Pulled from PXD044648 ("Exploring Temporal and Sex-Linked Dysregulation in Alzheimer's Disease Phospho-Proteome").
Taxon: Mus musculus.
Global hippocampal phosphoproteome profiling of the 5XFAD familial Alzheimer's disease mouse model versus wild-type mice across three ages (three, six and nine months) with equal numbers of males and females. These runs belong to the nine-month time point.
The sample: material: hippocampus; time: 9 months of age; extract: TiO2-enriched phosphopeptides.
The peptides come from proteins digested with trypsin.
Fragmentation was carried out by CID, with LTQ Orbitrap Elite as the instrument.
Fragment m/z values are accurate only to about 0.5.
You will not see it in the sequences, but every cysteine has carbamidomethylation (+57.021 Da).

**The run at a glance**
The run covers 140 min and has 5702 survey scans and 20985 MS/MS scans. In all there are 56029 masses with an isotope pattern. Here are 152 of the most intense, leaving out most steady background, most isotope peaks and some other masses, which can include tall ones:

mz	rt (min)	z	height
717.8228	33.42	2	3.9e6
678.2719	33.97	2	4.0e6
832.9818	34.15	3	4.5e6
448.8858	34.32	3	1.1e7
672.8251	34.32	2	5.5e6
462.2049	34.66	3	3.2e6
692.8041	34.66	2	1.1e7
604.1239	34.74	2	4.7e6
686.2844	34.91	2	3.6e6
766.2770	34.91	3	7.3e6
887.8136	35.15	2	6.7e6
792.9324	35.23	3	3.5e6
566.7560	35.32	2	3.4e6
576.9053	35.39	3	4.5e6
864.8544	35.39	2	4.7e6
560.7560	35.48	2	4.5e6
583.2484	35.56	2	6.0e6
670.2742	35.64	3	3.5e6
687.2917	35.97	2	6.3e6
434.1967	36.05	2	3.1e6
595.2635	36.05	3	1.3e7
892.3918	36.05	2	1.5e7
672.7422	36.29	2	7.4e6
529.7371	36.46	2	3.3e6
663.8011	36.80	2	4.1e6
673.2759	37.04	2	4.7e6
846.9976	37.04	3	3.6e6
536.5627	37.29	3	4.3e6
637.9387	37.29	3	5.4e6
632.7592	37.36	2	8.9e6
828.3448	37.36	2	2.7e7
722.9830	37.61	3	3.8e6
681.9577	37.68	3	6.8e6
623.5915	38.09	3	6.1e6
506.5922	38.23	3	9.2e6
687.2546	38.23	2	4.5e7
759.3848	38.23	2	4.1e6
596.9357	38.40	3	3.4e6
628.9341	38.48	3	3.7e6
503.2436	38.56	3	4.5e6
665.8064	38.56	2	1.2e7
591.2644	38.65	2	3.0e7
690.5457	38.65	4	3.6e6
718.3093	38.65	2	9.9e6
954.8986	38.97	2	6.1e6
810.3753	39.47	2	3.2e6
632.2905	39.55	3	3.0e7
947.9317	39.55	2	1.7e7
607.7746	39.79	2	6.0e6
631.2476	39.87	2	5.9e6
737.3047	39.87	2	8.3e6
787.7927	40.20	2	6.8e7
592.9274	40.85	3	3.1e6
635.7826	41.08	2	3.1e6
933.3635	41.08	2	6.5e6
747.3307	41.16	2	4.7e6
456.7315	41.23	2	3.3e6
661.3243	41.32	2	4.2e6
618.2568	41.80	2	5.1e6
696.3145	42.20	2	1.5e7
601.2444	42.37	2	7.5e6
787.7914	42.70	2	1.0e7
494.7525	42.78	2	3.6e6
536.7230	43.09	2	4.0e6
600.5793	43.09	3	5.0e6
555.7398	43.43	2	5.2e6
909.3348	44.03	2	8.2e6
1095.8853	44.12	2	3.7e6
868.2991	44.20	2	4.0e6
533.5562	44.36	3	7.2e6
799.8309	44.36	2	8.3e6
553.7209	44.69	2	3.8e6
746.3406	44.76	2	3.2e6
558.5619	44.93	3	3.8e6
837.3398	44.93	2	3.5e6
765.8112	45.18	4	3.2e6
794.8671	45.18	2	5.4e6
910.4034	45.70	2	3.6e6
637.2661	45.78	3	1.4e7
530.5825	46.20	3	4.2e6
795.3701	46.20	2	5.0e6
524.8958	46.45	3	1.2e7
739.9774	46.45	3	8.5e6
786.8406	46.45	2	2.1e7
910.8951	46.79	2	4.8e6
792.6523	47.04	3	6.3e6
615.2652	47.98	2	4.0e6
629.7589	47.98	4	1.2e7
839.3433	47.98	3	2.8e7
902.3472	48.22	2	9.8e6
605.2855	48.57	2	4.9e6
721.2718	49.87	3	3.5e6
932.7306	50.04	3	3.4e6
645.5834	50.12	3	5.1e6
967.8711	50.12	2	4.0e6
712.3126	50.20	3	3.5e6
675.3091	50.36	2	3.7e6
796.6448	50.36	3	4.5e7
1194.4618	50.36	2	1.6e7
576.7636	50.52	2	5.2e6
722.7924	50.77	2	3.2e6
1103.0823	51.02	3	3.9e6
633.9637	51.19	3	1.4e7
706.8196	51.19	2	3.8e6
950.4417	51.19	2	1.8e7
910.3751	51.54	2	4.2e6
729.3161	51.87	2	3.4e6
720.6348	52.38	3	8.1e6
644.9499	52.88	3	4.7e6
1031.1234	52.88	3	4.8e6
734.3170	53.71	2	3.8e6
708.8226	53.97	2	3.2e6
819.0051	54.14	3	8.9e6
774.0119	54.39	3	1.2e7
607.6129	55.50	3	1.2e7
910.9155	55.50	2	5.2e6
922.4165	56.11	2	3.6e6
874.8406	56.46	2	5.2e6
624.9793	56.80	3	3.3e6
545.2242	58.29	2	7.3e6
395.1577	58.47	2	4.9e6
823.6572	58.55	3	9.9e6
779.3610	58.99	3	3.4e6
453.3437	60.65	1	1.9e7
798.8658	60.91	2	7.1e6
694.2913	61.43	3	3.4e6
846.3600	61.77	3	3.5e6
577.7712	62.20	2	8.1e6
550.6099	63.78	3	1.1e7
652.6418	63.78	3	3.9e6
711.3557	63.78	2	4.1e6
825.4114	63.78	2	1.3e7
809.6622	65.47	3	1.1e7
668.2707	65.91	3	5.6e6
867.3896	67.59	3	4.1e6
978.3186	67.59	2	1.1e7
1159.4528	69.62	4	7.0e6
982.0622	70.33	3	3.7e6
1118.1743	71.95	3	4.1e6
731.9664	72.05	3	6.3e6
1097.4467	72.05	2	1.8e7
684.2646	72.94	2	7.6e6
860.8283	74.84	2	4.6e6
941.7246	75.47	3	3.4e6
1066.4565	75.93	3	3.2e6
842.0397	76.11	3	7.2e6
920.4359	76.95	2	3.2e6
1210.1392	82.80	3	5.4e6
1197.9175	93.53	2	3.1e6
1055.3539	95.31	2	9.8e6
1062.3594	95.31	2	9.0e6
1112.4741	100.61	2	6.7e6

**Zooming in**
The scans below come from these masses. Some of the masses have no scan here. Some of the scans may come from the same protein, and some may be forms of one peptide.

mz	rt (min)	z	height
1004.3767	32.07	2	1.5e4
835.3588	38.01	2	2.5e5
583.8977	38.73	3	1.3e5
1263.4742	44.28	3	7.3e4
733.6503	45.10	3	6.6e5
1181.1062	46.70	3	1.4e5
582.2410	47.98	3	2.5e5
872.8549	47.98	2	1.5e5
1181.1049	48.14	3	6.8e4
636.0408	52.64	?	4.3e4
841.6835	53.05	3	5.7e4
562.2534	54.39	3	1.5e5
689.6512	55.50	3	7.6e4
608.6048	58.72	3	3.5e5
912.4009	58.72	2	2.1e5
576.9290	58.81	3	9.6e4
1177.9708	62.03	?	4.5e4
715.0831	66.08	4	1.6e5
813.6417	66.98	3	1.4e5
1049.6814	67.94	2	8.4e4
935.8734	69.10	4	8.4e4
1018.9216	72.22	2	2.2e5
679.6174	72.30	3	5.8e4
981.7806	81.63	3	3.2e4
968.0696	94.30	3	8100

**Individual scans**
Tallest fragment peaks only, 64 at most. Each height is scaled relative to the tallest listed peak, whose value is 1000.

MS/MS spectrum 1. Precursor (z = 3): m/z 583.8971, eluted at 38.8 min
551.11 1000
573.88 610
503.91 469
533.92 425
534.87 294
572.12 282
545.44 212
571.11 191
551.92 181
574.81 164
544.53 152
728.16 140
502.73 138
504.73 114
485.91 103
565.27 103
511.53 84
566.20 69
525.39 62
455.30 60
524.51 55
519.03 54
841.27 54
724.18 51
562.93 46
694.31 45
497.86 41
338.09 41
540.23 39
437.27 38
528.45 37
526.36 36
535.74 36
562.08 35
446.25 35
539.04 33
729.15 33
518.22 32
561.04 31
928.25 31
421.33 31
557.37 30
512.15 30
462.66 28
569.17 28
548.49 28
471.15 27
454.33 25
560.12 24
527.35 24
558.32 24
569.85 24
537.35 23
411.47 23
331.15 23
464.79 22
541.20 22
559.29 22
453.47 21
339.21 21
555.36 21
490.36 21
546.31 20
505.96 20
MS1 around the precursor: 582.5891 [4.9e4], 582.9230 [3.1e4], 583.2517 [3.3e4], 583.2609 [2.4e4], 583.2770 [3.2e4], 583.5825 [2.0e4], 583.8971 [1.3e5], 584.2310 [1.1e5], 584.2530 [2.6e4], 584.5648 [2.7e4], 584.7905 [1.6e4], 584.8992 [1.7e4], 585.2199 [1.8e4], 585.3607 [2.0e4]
Proposed sequence: RS[Phospho]PSADQSLDDS[Phospho]PSK (prob. 0.70) or RSPS[Phospho]ADQSLDDS[Phospho]PSK (prob. 0.20)
Source protein: Potassium voltage-gated channel subfamily KQT member 2 (Kcnq2, Q9Z351)
Peak labels, assuming the first:
331.15  y3
502.73  b9-18^2+
511.53  b9^2+
551.11  prec-98^3+
694.31  b6
728.16  y6
729.15  y6 M+1
841.27  y7

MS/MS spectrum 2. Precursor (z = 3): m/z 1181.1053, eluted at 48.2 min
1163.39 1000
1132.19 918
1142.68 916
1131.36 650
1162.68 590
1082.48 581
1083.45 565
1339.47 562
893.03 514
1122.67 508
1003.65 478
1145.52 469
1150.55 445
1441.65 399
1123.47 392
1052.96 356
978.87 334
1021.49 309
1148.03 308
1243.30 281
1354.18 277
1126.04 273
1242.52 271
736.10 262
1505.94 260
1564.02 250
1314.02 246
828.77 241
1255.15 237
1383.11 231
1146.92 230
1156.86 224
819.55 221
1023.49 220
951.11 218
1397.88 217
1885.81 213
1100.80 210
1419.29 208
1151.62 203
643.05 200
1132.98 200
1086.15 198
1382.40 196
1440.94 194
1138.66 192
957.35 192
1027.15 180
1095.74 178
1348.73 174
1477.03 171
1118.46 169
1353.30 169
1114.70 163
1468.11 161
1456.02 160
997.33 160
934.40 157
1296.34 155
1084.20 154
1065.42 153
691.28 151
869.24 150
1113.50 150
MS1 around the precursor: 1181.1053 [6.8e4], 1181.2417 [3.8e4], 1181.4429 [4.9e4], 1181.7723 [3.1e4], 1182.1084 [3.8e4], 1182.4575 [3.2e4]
Proposed sequence: EGGGDSSASS[Phospho]PTEEEQEQGEMSACSDEGTAQEGK (prob. 0.60) or EGGGDSSAS[Phospho]SPTEEEQEQGEMSACSDEGTAQEGK (prob. 0.15) or EGGGDS[Phospho]SASSPTEEEQEQGEMSACSDEGTAQEGK (prob. 0.10) or EGGGDSS[Phospho]ASSPTEEEQEQGEMSACSDEGTAQEGK (prob. 0.05)
Source protein: MARCKS-related protein (Marcksl1, P28667)
Peak labels, assuming the first:
736.10  y14^2+
819.55  y8
828.77  y16^2+
893.03  y17^2+
934.40  y9
957.35  y18^2+
1021.49  y10
1052.96  b21-98^2+
1086.15  y20^2+
1113.50  b12
1132.19  b23-98^2+
1145.52  b22^2+
1150.55  y21^2+
1242.52  b13
1314.02  y24^2+
1339.47  y13
1348.73  y25-98^2+
1397.88  y25^2+
1440.94  y26^2+
1477.03  y27^2+
1505.94  b29^2+
1564.02  y29^2+
1885.81  b18

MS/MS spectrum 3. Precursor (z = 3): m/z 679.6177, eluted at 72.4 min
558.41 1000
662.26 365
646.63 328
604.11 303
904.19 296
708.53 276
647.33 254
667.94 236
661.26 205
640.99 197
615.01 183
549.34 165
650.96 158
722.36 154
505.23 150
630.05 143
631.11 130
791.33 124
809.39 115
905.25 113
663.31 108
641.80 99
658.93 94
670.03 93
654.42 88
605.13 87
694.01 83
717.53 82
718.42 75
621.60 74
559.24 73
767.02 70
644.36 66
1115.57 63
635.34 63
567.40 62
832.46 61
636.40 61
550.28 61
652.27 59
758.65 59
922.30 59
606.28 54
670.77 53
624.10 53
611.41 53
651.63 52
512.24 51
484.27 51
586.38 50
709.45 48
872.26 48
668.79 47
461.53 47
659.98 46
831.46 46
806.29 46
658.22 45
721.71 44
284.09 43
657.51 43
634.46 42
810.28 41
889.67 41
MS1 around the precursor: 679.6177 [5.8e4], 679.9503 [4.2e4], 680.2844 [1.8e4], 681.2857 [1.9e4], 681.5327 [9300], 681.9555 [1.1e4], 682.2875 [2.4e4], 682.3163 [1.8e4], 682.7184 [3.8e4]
Proposed sequence: [Gln->pyro-Glu]-QNS[Phospho]EEASLPGEDIVEDNK (prob. 0.99)
Source protein: Potassium voltage-gated channel subfamily KQT member 2 (Kcnq2, Q9Z351)
Peak labels:
505.23  y4
549.34  y10-18^2+
558.41  y10^2+
586.38  y5-18
604.11  y5
605.13  y5 M+1
615.01  y11^2+
624.10  b6-98
646.63  prec-98^3+
694.01  y13^2+
708.53  b13-18^2+
717.53  y6 or b13^2+
722.36  b6
767.02  b14^2+
791.33  b7-18
809.39  b7
810.28  b7 M+1
831.46  b15^2+
832.46  y7
904.19  b8-18
905.25  b8-18 M+1
922.30  b8
1115.57  y10

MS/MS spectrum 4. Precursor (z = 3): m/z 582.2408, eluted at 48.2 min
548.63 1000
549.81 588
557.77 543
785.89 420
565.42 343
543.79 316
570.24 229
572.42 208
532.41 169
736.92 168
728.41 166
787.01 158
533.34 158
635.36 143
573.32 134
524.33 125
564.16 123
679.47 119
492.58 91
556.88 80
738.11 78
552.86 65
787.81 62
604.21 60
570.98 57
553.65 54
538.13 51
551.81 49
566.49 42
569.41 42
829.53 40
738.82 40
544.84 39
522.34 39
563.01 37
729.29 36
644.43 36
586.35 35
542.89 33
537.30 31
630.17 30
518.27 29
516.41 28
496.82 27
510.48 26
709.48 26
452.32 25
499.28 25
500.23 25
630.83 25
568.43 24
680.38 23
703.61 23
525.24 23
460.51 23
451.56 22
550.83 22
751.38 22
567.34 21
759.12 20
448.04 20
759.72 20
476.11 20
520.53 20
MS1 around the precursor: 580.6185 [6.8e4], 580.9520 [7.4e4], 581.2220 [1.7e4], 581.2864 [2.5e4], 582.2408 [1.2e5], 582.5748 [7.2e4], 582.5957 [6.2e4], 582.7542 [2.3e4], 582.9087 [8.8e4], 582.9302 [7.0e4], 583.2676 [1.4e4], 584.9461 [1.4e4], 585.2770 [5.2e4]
Proposed sequence: DGDGDGAGGAPEEMPVDR (prob. 0.90)
Source protein: Retinoic acid receptor RXR-beta (Rxrb, P28704)
Peak labels:
570.24  b7-18 or y11-18^2+
728.41  b16^2+ or y6-18
785.89  b17^2+

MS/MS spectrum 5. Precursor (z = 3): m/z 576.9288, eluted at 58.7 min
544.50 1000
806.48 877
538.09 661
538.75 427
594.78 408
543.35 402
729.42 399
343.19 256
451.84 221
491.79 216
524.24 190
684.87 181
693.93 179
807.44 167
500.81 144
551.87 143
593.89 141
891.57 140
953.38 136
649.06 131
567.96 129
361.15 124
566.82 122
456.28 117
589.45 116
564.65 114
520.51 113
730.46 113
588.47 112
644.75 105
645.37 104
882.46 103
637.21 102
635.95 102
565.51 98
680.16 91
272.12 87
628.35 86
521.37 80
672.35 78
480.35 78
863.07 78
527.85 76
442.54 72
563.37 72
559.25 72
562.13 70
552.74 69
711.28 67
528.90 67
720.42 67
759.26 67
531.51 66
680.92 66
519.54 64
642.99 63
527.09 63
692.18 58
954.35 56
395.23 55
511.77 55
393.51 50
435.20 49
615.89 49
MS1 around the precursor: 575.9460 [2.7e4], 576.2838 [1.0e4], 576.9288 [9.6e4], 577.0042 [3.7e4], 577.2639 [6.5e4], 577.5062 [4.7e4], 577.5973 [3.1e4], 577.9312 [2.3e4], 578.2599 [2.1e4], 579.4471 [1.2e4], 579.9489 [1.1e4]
Proposed sequence: TRS[Phospho]PS[Phospho]PTLGESLAPR (prob. 0.75) or T[Phospho]RSPS[Phospho]PTLGESLAPR (prob. 0.10) or T[Phospho]RS[Phospho]PSPTLGESLAPR (prob. 0.10)
Source protein: Pleckstrin homology-like domain family B member 1 (Phldb1, Q6PDH0)
Peak labels, assuming the first:
272.12  y2
343.19  y3
395.23  b7-98^2+
451.84  b8-98^2+
456.28  y4
480.35  b9-98^2+
491.79  b8-18^2+
500.81  b8^2+
543.35  y5
544.50  prec-98^3+
588.47  b11-98^2+
593.89  b10^2+
628.35  b11-18^2+
637.21  b11^2+
672.35  y6
684.87  b12-18^2+
693.93  b12^2+
729.42  y7 or b13^2+

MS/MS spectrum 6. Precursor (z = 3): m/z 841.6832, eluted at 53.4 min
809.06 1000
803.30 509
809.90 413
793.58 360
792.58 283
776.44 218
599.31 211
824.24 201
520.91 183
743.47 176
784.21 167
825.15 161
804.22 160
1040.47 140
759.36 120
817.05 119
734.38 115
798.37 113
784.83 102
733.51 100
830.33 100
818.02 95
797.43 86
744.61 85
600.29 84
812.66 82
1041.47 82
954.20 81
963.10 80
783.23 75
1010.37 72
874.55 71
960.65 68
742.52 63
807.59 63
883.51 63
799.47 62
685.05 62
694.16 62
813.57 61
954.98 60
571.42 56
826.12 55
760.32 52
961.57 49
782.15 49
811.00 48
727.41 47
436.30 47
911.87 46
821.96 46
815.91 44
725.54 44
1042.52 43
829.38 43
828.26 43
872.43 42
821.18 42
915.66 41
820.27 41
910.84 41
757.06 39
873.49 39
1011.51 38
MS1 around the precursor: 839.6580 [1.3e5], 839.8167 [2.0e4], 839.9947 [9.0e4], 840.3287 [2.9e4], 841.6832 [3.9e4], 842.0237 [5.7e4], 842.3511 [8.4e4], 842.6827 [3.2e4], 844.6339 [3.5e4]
Proposed sequence: SS[Phospho]PVNNHSS[Phospho]PSQTPALCPPETR (prob. 0.40) or S[Phospho]SPVNNHSS[Phospho]PSQTPALCPPETR (prob. 0.15) or S[Phospho]S[Phospho]PVNNHSSPSQTPALCPPETR (prob. 0.10) or SS[Phospho]PVNNHS[Phospho]SPSQTPALCPPETR (prob. 0.05) or anything else (prob. 0.30)
Source protein: Centrosomal protein of 170 kDa (Cep170, Q6A065), if the peptide is right
Peak labels, assuming the first:
520.91  y9^2+
599.31  y5
600.29  y5 M+1
727.41  y13^2+
759.36  y6
760.32  y6 M+1
798.37  b7-18
799.47  b7-18 M+1
809.06  prec-98^3+
872.43  y7
963.10  b17^2+
1040.47  y9
1041.47  y9 M+1

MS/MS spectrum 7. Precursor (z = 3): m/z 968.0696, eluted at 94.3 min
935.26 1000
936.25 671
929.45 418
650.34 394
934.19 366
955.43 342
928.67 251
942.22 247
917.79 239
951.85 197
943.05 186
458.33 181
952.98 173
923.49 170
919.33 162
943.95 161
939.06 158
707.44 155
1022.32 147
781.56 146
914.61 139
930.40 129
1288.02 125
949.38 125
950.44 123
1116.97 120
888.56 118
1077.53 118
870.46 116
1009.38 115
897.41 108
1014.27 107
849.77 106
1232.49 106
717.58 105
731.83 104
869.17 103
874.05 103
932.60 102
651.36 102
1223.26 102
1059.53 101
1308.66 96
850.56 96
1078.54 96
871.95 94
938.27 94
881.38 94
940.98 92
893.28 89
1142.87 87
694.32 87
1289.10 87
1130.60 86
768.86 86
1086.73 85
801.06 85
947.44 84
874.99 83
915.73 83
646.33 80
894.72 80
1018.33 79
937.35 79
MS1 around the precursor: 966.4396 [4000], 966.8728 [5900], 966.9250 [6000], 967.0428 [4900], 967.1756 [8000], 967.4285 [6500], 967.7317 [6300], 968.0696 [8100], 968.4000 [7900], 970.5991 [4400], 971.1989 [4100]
Proposed sequence: GCDGPNADQCLNCVHFSLGNS[Phospho]KTNR selected as M+1 (prob. 0.15) or GCDGPNADQCLNCVHFS[Phospho]LGNSKTNR selected as M+1 (prob. 0.15) or GCDGPNADQCLNCVHFSLGNSKT[Phospho]NR selected as M+1 (prob. 0.05) or anything else (prob. 0.65)
Source protein: Proprotein convertase subtilisin/kexin type 6 (Pcsk6, F6XJP7), if the peptide is right
Peak labels, assuming the first:
731.83  b13^2+
781.56  b14^2+
849.77  b15^2+
897.41  b9-18
923.49  b16^2+
935.26  prec-98^3+

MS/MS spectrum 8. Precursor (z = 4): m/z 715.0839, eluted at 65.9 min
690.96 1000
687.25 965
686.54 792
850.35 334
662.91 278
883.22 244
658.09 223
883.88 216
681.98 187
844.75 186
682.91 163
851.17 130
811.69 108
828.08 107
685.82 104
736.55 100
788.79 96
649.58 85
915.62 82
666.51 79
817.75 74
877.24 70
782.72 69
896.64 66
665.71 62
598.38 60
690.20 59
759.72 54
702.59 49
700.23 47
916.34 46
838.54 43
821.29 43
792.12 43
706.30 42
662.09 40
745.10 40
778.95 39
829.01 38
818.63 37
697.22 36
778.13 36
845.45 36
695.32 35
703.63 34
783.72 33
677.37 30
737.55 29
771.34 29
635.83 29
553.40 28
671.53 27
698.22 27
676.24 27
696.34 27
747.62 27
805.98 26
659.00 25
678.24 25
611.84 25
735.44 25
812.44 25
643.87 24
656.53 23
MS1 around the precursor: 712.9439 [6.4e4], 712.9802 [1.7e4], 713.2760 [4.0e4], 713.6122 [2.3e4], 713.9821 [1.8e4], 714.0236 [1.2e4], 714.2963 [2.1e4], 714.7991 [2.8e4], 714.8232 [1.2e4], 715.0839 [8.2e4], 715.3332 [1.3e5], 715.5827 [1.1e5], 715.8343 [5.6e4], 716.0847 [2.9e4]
Proposed sequence: LPVS[Phospho]SSTSNLHVDREQDVITCYEK (prob. 0.25) or LPVSS[Phospho]STSNLHVDREQDVITCYEK (prob. 0.20) or LPVSSS[Phospho]TSNLHVDREQDVITCYEK (prob. 0.20) or LPVSSSTS[Phospho]NLHVDREQDVITCYEK (prob. 0.15) or anything else (prob. 0.20)
Source protein: Tetratricopeptide repeat protein 7B (Ttc7b, E9Q6P5)
Peak labels, assuming the first:
690.96  prec-98^4+
736.55  y18^3+
828.08  y13^2+
850.35  y21^3+
915.62  y23^3+ or b16^2+

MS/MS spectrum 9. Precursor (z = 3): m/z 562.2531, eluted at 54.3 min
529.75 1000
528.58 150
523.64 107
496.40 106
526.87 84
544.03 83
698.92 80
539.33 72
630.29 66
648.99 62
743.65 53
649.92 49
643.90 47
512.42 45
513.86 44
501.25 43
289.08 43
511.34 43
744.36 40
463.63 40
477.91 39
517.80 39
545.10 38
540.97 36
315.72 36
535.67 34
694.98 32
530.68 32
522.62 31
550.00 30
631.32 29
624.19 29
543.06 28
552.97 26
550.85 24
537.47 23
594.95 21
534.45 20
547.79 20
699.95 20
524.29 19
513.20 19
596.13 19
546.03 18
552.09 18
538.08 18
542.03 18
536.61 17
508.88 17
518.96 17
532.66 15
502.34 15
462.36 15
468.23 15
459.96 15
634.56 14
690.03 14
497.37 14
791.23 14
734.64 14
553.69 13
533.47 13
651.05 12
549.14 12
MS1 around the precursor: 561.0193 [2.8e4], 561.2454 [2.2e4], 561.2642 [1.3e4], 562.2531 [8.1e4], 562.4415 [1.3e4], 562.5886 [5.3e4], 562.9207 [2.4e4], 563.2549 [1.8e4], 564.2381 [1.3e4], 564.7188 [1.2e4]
Proposed sequence: MQKLEET[Phospho]LT[Phospho]LYR (prob. 0.65) or MQKLEET[Phospho]LTLY[Phospho]R (prob. 0.10) or anything else (prob. 0.25)
Source protein: RIKEN cDNA 9930111J21 gene 1 (9930111J21Rik1, Q5SVP0), if the peptide is right
Peak labels, assuming the first:
501.25  b4
502.34  b4 M+1
528.58  y7^2+
529.75  prec-98^3+
534.45  y4-98
544.03  y8-98^2+
630.29  b5
631.32  b5 M+1

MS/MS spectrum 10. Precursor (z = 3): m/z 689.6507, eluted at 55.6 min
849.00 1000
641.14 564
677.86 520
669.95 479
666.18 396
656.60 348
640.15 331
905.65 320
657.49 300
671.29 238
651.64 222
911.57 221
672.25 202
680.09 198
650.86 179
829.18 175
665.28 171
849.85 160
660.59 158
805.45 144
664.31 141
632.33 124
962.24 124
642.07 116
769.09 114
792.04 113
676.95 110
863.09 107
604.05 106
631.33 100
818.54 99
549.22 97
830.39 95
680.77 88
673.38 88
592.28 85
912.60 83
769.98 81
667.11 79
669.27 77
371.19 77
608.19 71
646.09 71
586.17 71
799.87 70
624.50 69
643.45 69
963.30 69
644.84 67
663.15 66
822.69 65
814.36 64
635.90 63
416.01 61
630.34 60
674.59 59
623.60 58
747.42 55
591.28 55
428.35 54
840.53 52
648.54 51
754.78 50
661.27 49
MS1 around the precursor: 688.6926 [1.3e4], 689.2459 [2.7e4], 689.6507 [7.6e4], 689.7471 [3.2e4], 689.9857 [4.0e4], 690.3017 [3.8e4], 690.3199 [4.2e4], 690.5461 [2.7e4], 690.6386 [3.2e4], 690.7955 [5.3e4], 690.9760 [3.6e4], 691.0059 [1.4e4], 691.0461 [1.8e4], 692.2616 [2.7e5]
Proposed sequence: GSLISTDSGNS[Phospho]LPDRNPEK (prob. 0.60) or GSLISTDS[Phospho]GNSLPDRNPEK (prob. 0.30) or GSLIST[Phospho]DSGNSLPDRNPEK (prob. 0.05)
Source protein: Dedicator of cytokinesis protein 9 (Dock9, Q8BIK4)
Peak labels, assuming the first:
371.19  b4
643.45  y5
648.54  y12-98^2+
656.60  prec-98^3+
754.78  y13^2+
799.87  y15-98^2+
805.45  y14^2+
818.54  b9
849.00  y15^2+
905.65  y16^2+
962.24  y17^2+

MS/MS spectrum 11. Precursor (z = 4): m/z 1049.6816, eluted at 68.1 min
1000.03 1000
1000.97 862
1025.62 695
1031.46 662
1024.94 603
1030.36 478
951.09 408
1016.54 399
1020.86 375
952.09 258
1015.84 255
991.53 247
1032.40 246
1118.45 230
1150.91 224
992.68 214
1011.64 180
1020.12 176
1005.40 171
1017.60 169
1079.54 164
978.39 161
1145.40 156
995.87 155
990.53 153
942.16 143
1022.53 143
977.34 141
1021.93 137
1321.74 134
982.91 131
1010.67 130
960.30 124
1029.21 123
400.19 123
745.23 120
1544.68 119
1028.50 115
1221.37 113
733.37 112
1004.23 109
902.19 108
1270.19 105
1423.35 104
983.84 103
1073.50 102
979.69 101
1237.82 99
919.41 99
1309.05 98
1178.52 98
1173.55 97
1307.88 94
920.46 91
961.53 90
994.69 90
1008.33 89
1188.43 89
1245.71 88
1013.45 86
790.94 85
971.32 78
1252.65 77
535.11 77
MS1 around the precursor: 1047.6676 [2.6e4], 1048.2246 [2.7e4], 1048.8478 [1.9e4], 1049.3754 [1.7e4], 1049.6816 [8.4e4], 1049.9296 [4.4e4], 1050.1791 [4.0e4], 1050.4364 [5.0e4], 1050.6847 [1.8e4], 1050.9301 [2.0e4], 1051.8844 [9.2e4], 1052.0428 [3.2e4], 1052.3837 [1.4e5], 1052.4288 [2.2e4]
Proposed sequence: VESSENVPSPTHPPVVINAADDDEDDDDQFS[Phospho]EEGDESK selected as M+1 (prob. 0.55) or VESSENVPSPTHPPVVINAADDDEDDDDQFSEEGDES[Phospho]K selected as M+1 (prob. 0.25) or anything else (prob. 0.20)
Source protein: Zinc finger CCCH domain-containing protein 11A (Zc3h11a, Q6NZF1), if the peptide is right
Peak labels, assuming the first:
535.11  y5
733.37  y12^2+
745.23  b7
790.94  y13^2+
960.30  y8
978.39  b19^2+
1013.45  b20^2+
1024.94  prec-98^4+
1150.91  y31^3+
1252.65  y11-98
1270.19  y22^2+
1423.35  b27^2+
1544.68  b29^2+

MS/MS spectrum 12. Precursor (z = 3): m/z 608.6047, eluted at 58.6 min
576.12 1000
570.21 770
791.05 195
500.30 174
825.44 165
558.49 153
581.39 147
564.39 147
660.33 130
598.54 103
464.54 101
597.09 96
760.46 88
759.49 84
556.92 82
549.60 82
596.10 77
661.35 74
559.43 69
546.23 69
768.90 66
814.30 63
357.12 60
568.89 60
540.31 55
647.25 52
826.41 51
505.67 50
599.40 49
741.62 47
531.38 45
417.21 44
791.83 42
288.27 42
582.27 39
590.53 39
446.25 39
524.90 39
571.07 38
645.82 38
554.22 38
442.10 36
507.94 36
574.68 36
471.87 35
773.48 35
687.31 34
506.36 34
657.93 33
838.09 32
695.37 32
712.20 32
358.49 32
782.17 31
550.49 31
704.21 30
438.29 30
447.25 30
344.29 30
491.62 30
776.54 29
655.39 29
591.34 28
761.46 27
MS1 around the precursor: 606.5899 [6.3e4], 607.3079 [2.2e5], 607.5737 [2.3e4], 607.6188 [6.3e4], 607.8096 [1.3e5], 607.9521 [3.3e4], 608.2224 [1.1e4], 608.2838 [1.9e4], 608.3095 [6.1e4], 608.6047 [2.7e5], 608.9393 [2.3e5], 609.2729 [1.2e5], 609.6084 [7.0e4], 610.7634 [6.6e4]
Proposed sequence: NEVHTMLGQS[Phospho]TEEIR (prob. 0.95)
Source protein: Apolipoprotein E (Apoe, P08226)
Peak labels:
288.27  y2
417.21  y3
500.30  y8^2+
540.31  b10-98^2+
546.23  y4
556.92  y9^2+
564.39  b5-17
576.12  prec-98^3+
581.39  b5
582.27  b5 M+1
647.25  y5
655.39  b12-98^2+
776.54  b14-98^2+
791.05  y13^2+
814.30  y6
825.44  b7 or b14^2+

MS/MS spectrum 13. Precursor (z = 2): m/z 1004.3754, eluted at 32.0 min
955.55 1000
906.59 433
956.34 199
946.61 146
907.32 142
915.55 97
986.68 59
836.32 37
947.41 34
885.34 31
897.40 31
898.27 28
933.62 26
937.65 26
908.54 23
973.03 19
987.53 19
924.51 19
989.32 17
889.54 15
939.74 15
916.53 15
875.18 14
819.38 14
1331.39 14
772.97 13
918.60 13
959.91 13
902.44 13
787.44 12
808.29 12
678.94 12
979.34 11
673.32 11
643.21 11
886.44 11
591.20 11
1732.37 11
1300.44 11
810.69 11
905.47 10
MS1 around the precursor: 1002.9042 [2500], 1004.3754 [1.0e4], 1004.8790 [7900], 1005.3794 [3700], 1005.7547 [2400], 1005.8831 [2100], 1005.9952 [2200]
Proposed sequence: THS[Phospho]REQSS[Phospho]QESGEETR (prob. 0.35) or THS[Phospho]REQSSQES[Phospho]GEETR (prob. 0.25) or THS[Phospho]REQS[Phospho]SQESGEETR (prob. 0.15) or THSREQS[Phospho]SQES[Phospho]GEETR (prob. 0.05) or anything else (prob. 0.20)
Source protein: Secretogranin-1 (Chgb, P16014), if the peptide is right
Peak labels, assuming the first:
808.29  b7-98
836.32  y14-98^2+
885.34  y14^2+
906.59  b7
955.55  prec-98^2+

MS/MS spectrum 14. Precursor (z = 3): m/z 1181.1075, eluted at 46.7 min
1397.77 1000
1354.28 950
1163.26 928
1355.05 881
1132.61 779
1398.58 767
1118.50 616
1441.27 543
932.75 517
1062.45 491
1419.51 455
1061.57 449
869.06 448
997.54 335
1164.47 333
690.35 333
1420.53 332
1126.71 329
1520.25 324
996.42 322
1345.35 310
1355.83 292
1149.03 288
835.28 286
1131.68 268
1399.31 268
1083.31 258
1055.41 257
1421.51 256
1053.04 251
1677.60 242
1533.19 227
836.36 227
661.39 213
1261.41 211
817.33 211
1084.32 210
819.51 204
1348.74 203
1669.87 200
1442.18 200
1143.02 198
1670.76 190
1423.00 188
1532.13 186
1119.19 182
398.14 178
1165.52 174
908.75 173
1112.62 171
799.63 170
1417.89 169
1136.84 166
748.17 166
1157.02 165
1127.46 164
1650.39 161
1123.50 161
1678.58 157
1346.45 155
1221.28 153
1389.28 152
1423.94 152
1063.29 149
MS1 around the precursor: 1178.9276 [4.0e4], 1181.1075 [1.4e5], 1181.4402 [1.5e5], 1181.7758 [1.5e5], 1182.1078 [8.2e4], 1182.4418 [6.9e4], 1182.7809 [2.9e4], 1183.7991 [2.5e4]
Proposed sequence: EGGGDSSASSPTEEEQEQGEMSACS[Phospho]DEGTAQEGK (prob. 0.80) or EGGGDSSASSPTEEEQEQGEMSACSDEGT[Phospho]AQEGK (prob. 0.05) or anything else (prob. 0.15)
Source protein: MARCKS-related protein (Marcksl1, P28667)
Peak labels, assuming the first:
398.14  b5-18
661.39  b8 or y13-98^2+
690.35  y7
748.17  b9
817.33  b10-18
819.51  y8
835.28  b10
869.06  y16^2+
932.75  y17^2+
996.42  b20^2+
997.54  y18^2+
1053.04  b21-18^2+ or y19-17^2+
1061.57  y19^2+
1083.31  y10-18
1084.32  y10-18 M+1
1221.28  b24^2+
1261.41  y11
1348.74  y25-98^2+
1354.28  y24^2+
1397.77  y25^2+
1419.51  y13
1441.27  y26^2+
1520.25  y28^2+
1532.13  b30-18^2+
1677.60  b17
1678.58  b17 M+1

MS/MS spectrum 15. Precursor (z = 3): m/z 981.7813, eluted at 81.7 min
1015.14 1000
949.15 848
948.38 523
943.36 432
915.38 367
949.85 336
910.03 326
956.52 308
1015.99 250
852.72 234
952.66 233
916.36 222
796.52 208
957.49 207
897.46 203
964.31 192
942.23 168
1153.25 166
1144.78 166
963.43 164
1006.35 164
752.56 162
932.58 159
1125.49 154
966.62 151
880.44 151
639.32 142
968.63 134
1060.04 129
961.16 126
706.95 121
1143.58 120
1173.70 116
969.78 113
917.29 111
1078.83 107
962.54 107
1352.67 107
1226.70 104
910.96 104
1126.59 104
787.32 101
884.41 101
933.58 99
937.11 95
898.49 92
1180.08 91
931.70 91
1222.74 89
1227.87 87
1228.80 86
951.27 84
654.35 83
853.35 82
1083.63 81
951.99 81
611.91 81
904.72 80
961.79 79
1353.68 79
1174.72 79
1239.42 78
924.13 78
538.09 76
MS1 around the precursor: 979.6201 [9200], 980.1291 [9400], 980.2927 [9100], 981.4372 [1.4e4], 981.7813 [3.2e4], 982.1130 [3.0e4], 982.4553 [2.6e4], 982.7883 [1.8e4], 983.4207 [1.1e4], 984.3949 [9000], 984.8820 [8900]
Proposed sequence: TGLEQEEQPLNLSDS[Phospho]PSSAQLTSEFR (prob. 0.65) or TGLEQEEQPLNLS[Phospho]DSPSSAQLTSEFR (prob. 0.30)
Source protein: Nucleolar protein 4 (Nol4, P60954)
Peak labels, assuming the first:
538.09  y4
611.91  y11^2+
639.32  y5
787.32  b7
796.52  y14^2+
880.44  y7
904.72  b17-98^2+
910.03  y16^2+ or b16^2+
915.38  b8
916.36  b8 M+1
949.15  prec-98^3+
951.27  y8
966.62  y17^2+
1015.14  y18^2+
1078.83  y19^2+
1125.49  y10 or b10
1143.58  y20^2+
1153.25  b21^2+
1222.74  y11
1239.42  b11
1352.67  b12
1353.68  b12 M+1

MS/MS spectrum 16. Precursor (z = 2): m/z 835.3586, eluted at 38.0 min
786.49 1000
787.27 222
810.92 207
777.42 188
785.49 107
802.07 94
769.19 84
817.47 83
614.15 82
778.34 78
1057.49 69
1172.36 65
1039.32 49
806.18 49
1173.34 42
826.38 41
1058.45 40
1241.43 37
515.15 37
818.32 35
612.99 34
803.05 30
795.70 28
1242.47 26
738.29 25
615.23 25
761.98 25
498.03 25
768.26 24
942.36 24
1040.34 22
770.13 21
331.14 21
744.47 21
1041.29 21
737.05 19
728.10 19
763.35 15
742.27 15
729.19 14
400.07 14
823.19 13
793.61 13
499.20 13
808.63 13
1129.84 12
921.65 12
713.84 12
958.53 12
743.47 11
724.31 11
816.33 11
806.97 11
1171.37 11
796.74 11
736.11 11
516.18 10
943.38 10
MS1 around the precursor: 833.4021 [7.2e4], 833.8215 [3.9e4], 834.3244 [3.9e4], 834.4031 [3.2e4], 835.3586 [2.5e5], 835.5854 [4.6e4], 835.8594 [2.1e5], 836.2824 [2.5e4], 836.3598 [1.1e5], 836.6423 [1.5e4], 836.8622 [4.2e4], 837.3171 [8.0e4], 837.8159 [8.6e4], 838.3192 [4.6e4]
Proposed sequence: unknown

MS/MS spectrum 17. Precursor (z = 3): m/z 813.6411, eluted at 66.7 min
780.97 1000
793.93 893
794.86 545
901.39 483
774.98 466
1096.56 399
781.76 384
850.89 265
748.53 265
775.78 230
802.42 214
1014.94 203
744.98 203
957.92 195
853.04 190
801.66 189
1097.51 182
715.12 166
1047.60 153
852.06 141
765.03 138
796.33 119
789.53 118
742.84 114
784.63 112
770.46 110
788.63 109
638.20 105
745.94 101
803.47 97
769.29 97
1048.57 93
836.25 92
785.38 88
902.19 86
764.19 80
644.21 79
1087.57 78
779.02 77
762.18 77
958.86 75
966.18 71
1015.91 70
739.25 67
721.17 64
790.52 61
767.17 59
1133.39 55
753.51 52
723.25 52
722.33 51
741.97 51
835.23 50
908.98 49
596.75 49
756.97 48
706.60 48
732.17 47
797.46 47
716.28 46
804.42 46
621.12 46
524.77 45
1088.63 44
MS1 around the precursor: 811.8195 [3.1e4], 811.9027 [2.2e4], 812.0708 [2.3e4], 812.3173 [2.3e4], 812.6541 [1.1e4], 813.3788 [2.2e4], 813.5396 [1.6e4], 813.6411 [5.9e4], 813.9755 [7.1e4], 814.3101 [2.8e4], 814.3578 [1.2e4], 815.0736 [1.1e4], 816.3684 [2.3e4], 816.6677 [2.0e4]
Proposed sequence: SCYNLTNPSDS[Phospho]GRGS[Phospho]S[Phospho]LLDR (prob. 0.55) or SCYNLTNPS[Phospho]DSGRGS[Phospho]S[Phospho]LLDR (prob. 0.20) or SCYNLTNPS[Phospho]DS[Phospho]GRGSS[Phospho]LLDR (prob. 0.10) or SCYNLTNPS[Phospho]DS[Phospho]GRGS[Phospho]SLLDR (prob. 0.05)
Source protein: Tetratricopeptide repeat protein 7B (Ttc7b, E9Q6P5)
Peak labels, assuming the first:
638.20  b5
739.25  b6
744.98  y13-98^2+ or y12^2+
780.97  prec-98^3+
793.93  y13^2+
836.25  b7-17
850.89  y14^2+
901.39  y15^2+
908.98  y16-98^2+
957.92  y16^2+
1014.94  y17^2+
1047.60  y18-98^2+
1096.56  y18^2+

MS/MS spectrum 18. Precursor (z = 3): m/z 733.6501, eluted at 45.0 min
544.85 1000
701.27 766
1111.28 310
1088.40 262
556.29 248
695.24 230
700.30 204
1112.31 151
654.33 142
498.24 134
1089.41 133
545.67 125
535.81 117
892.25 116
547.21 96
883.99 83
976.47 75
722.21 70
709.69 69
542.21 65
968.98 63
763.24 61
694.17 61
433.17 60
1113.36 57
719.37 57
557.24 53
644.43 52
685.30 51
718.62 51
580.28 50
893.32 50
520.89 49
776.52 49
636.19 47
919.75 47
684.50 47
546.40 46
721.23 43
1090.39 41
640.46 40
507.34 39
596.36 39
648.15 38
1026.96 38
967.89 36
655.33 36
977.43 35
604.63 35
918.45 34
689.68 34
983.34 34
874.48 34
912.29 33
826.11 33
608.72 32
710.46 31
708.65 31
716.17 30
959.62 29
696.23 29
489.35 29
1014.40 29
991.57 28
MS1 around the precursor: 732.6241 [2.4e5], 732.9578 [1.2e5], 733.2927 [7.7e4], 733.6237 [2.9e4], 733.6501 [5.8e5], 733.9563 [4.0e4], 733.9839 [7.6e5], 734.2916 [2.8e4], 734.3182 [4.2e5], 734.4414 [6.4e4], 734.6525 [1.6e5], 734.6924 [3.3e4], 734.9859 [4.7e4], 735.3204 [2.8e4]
Proposed sequence: WAS[Phospho]SREDAGAPVEDSQGQTK (prob. 0.55) or WASS[Phospho]REDAGAPVEDSQGQTK (prob. 0.45)
Source protein: Secretogranin-1 (Chgb, P16014)
Peak labels, assuming the first:
433.17  y4
507.34  b10-98^2+
535.81  y10-18^2+
544.85  y10^2+
547.21  b10-18^2+
556.29  b10^2+
580.28  y11^2+
608.72  y12^2+
654.33  b12^2+
701.27  prec-98^3+
763.24  y7
883.99  b16^2+
892.25  y8
893.32  y8 M+1
983.34  b8
1088.40  y10
1089.41  y10 M+1
1111.28  b10
1112.31  b10 M+1

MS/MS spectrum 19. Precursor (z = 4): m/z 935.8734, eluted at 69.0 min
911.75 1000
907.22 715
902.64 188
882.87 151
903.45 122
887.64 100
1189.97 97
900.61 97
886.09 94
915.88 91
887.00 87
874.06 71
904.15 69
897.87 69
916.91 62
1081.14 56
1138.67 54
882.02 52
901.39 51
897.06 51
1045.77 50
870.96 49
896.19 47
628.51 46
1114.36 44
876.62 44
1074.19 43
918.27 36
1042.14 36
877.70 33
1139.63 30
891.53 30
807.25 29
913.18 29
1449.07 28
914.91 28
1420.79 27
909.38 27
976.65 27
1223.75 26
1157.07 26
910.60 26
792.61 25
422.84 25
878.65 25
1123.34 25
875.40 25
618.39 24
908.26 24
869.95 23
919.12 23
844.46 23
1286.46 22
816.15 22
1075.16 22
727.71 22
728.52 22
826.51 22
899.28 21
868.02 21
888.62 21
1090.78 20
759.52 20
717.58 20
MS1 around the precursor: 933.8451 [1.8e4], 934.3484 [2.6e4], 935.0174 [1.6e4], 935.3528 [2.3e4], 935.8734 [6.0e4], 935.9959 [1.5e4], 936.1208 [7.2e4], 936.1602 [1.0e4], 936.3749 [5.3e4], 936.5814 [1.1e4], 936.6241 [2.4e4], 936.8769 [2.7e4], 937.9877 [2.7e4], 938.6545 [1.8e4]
Proposed sequence: SSHQDATDPEALWGVHQTEADS[Phospho]TS[Phospho]EGPEDEAQR (prob. 0.20) or S[Phospho]SHQDATDPEALWGVHQTEADSTS[Phospho]EGPEDEAQR (prob. 0.10) or SSHQDATDPEALWGVHQTEADST[Phospho]S[Phospho]EGPEDEAQR (prob. 0.10) or SSHQDATDPEALWGVHQTEADS[Phospho]T[Phospho]SEGPEDEAQR (prob. 0.05) or anything else (prob. 0.55)
Source protein: Inverted formin-2 (Inf2, Q0GNC1), if the peptide is right
Peak labels, assuming the first:
618.39  y5
844.46  y7
886.09  y23-18^3+ or y23-17^3+
911.75  prec-98^4+
1081.14  b20^2+
1138.67  b21^2+
1223.75  b23-98^2+

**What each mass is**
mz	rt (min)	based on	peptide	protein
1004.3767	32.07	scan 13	THS[Phospho]REQSS[Phospho]QESGEETR (only a guess)	Chgb, if the peptide is right
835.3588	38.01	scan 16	unlabelled	-
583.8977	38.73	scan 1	RS[Phospho]PSADQSLDDS[Phospho]PSK (site uncertain)	Kcnq2
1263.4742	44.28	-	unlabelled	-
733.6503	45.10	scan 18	WAS[Phospho]SREDAGAPVEDSQGQTK (site uncertain)	Chgb
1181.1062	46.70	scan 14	EGGGDSSASSPTEEEQEQGEMSACS[Phospho]DEGTAQEGK (site uncertain)	Marcksl1
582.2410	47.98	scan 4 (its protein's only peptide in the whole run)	DGDGDGAGGAPEEMPVDR	Rxrb (rests on one peptide)
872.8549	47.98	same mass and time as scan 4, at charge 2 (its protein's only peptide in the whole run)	DGDGDGAGGAPEEMPVDR	Rxrb (rests on one peptide)
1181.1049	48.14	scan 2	EGGGDSSASS[Phospho]PTEEEQEQGEMSACSDEGTAQEGK (site uncertain)	Marcksl1
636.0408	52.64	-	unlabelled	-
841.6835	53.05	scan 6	SS[Phospho]PVNNHSS[Phospho]PSQTPALCPPETR (only a guess)	Cep170, if the peptide is right
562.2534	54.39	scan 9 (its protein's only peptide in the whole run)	MQKLEET[Phospho]LT[Phospho]LYR (uncertain)	RIKEN cDNA 9930111J21 gene 1 (Q5SVP0), if the peptide is right (rests on one peptide)
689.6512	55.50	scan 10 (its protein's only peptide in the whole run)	GSLISTDSGNS[Phospho]LPDRNPEK (site uncertain)	Dock9 (rests on one peptide)
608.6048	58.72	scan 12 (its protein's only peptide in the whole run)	NEVHTMLGQS[Phospho]TEEIR	Apoe (rests on one peptide)
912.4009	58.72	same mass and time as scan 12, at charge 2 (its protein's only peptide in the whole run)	NEVHTMLGQS[Phospho]TEEIR	Apoe (rests on one peptide)
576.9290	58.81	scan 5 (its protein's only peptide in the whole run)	TRS[Phospho]PS[Phospho]PTLGESLAPR (site uncertain)	Phldb1 (rests on one peptide)
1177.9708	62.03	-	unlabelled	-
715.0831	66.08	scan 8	LPVS[Phospho]SSTSNLHVDREQDVITCYEK (site uncertain)	Ttc7b
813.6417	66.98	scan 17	SCYNLTNPSDS[Phospho]GRGS[Phospho]S[Phospho]LLDR (site uncertain)	Ttc7b
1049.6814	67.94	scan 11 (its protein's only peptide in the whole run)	VESSENVPSPTHPPVVINAADDDEDDDDQFS[Phospho]EEGDESK selected as M+1 (uncertain)	Zc3h11a, if the peptide is right (rests on one peptide)
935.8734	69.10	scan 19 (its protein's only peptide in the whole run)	SSHQDATDPEALWGVHQTEADS[Phospho]TS[Phospho]EGPEDEAQR (only a guess)	Inf2, if the peptide is right (rests on one peptide)
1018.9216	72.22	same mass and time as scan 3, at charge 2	[Gln->pyro-Glu]-QNS[Phospho]EEASLPGEDIVEDNK	Kcnq2
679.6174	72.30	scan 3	[Gln->pyro-Glu]-QNS[Phospho]EEASLPGEDIVEDNK	Kcnq2
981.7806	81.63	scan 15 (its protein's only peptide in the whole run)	TGLEQEEQPLNLSDS[Phospho]PSSAQLTSEFR (site uncertain)	Nol4 (rests on one peptide)
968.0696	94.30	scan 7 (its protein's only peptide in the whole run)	GCDGPNADQCLNCVHFSLGNS[Phospho]KTNR selected as M+1 (only a guess)	Pcsk6, if the peptide is right (rests on one peptide)

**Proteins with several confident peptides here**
- Scans 1 and 3: 2 peptides of Potassium voltage-gated channel subfamily KQT member 2 (Kcnq2, Q9Z351). These scans cover residues 437-451 and 477-494 of its 759 residues.
- Scans 8 and 17: 2 peptides of Tetratricopeptide repeat protein 7B (Ttc7b, E9Q6P5). These scans cover residues 155-178 and 615-634 of its 843 residues.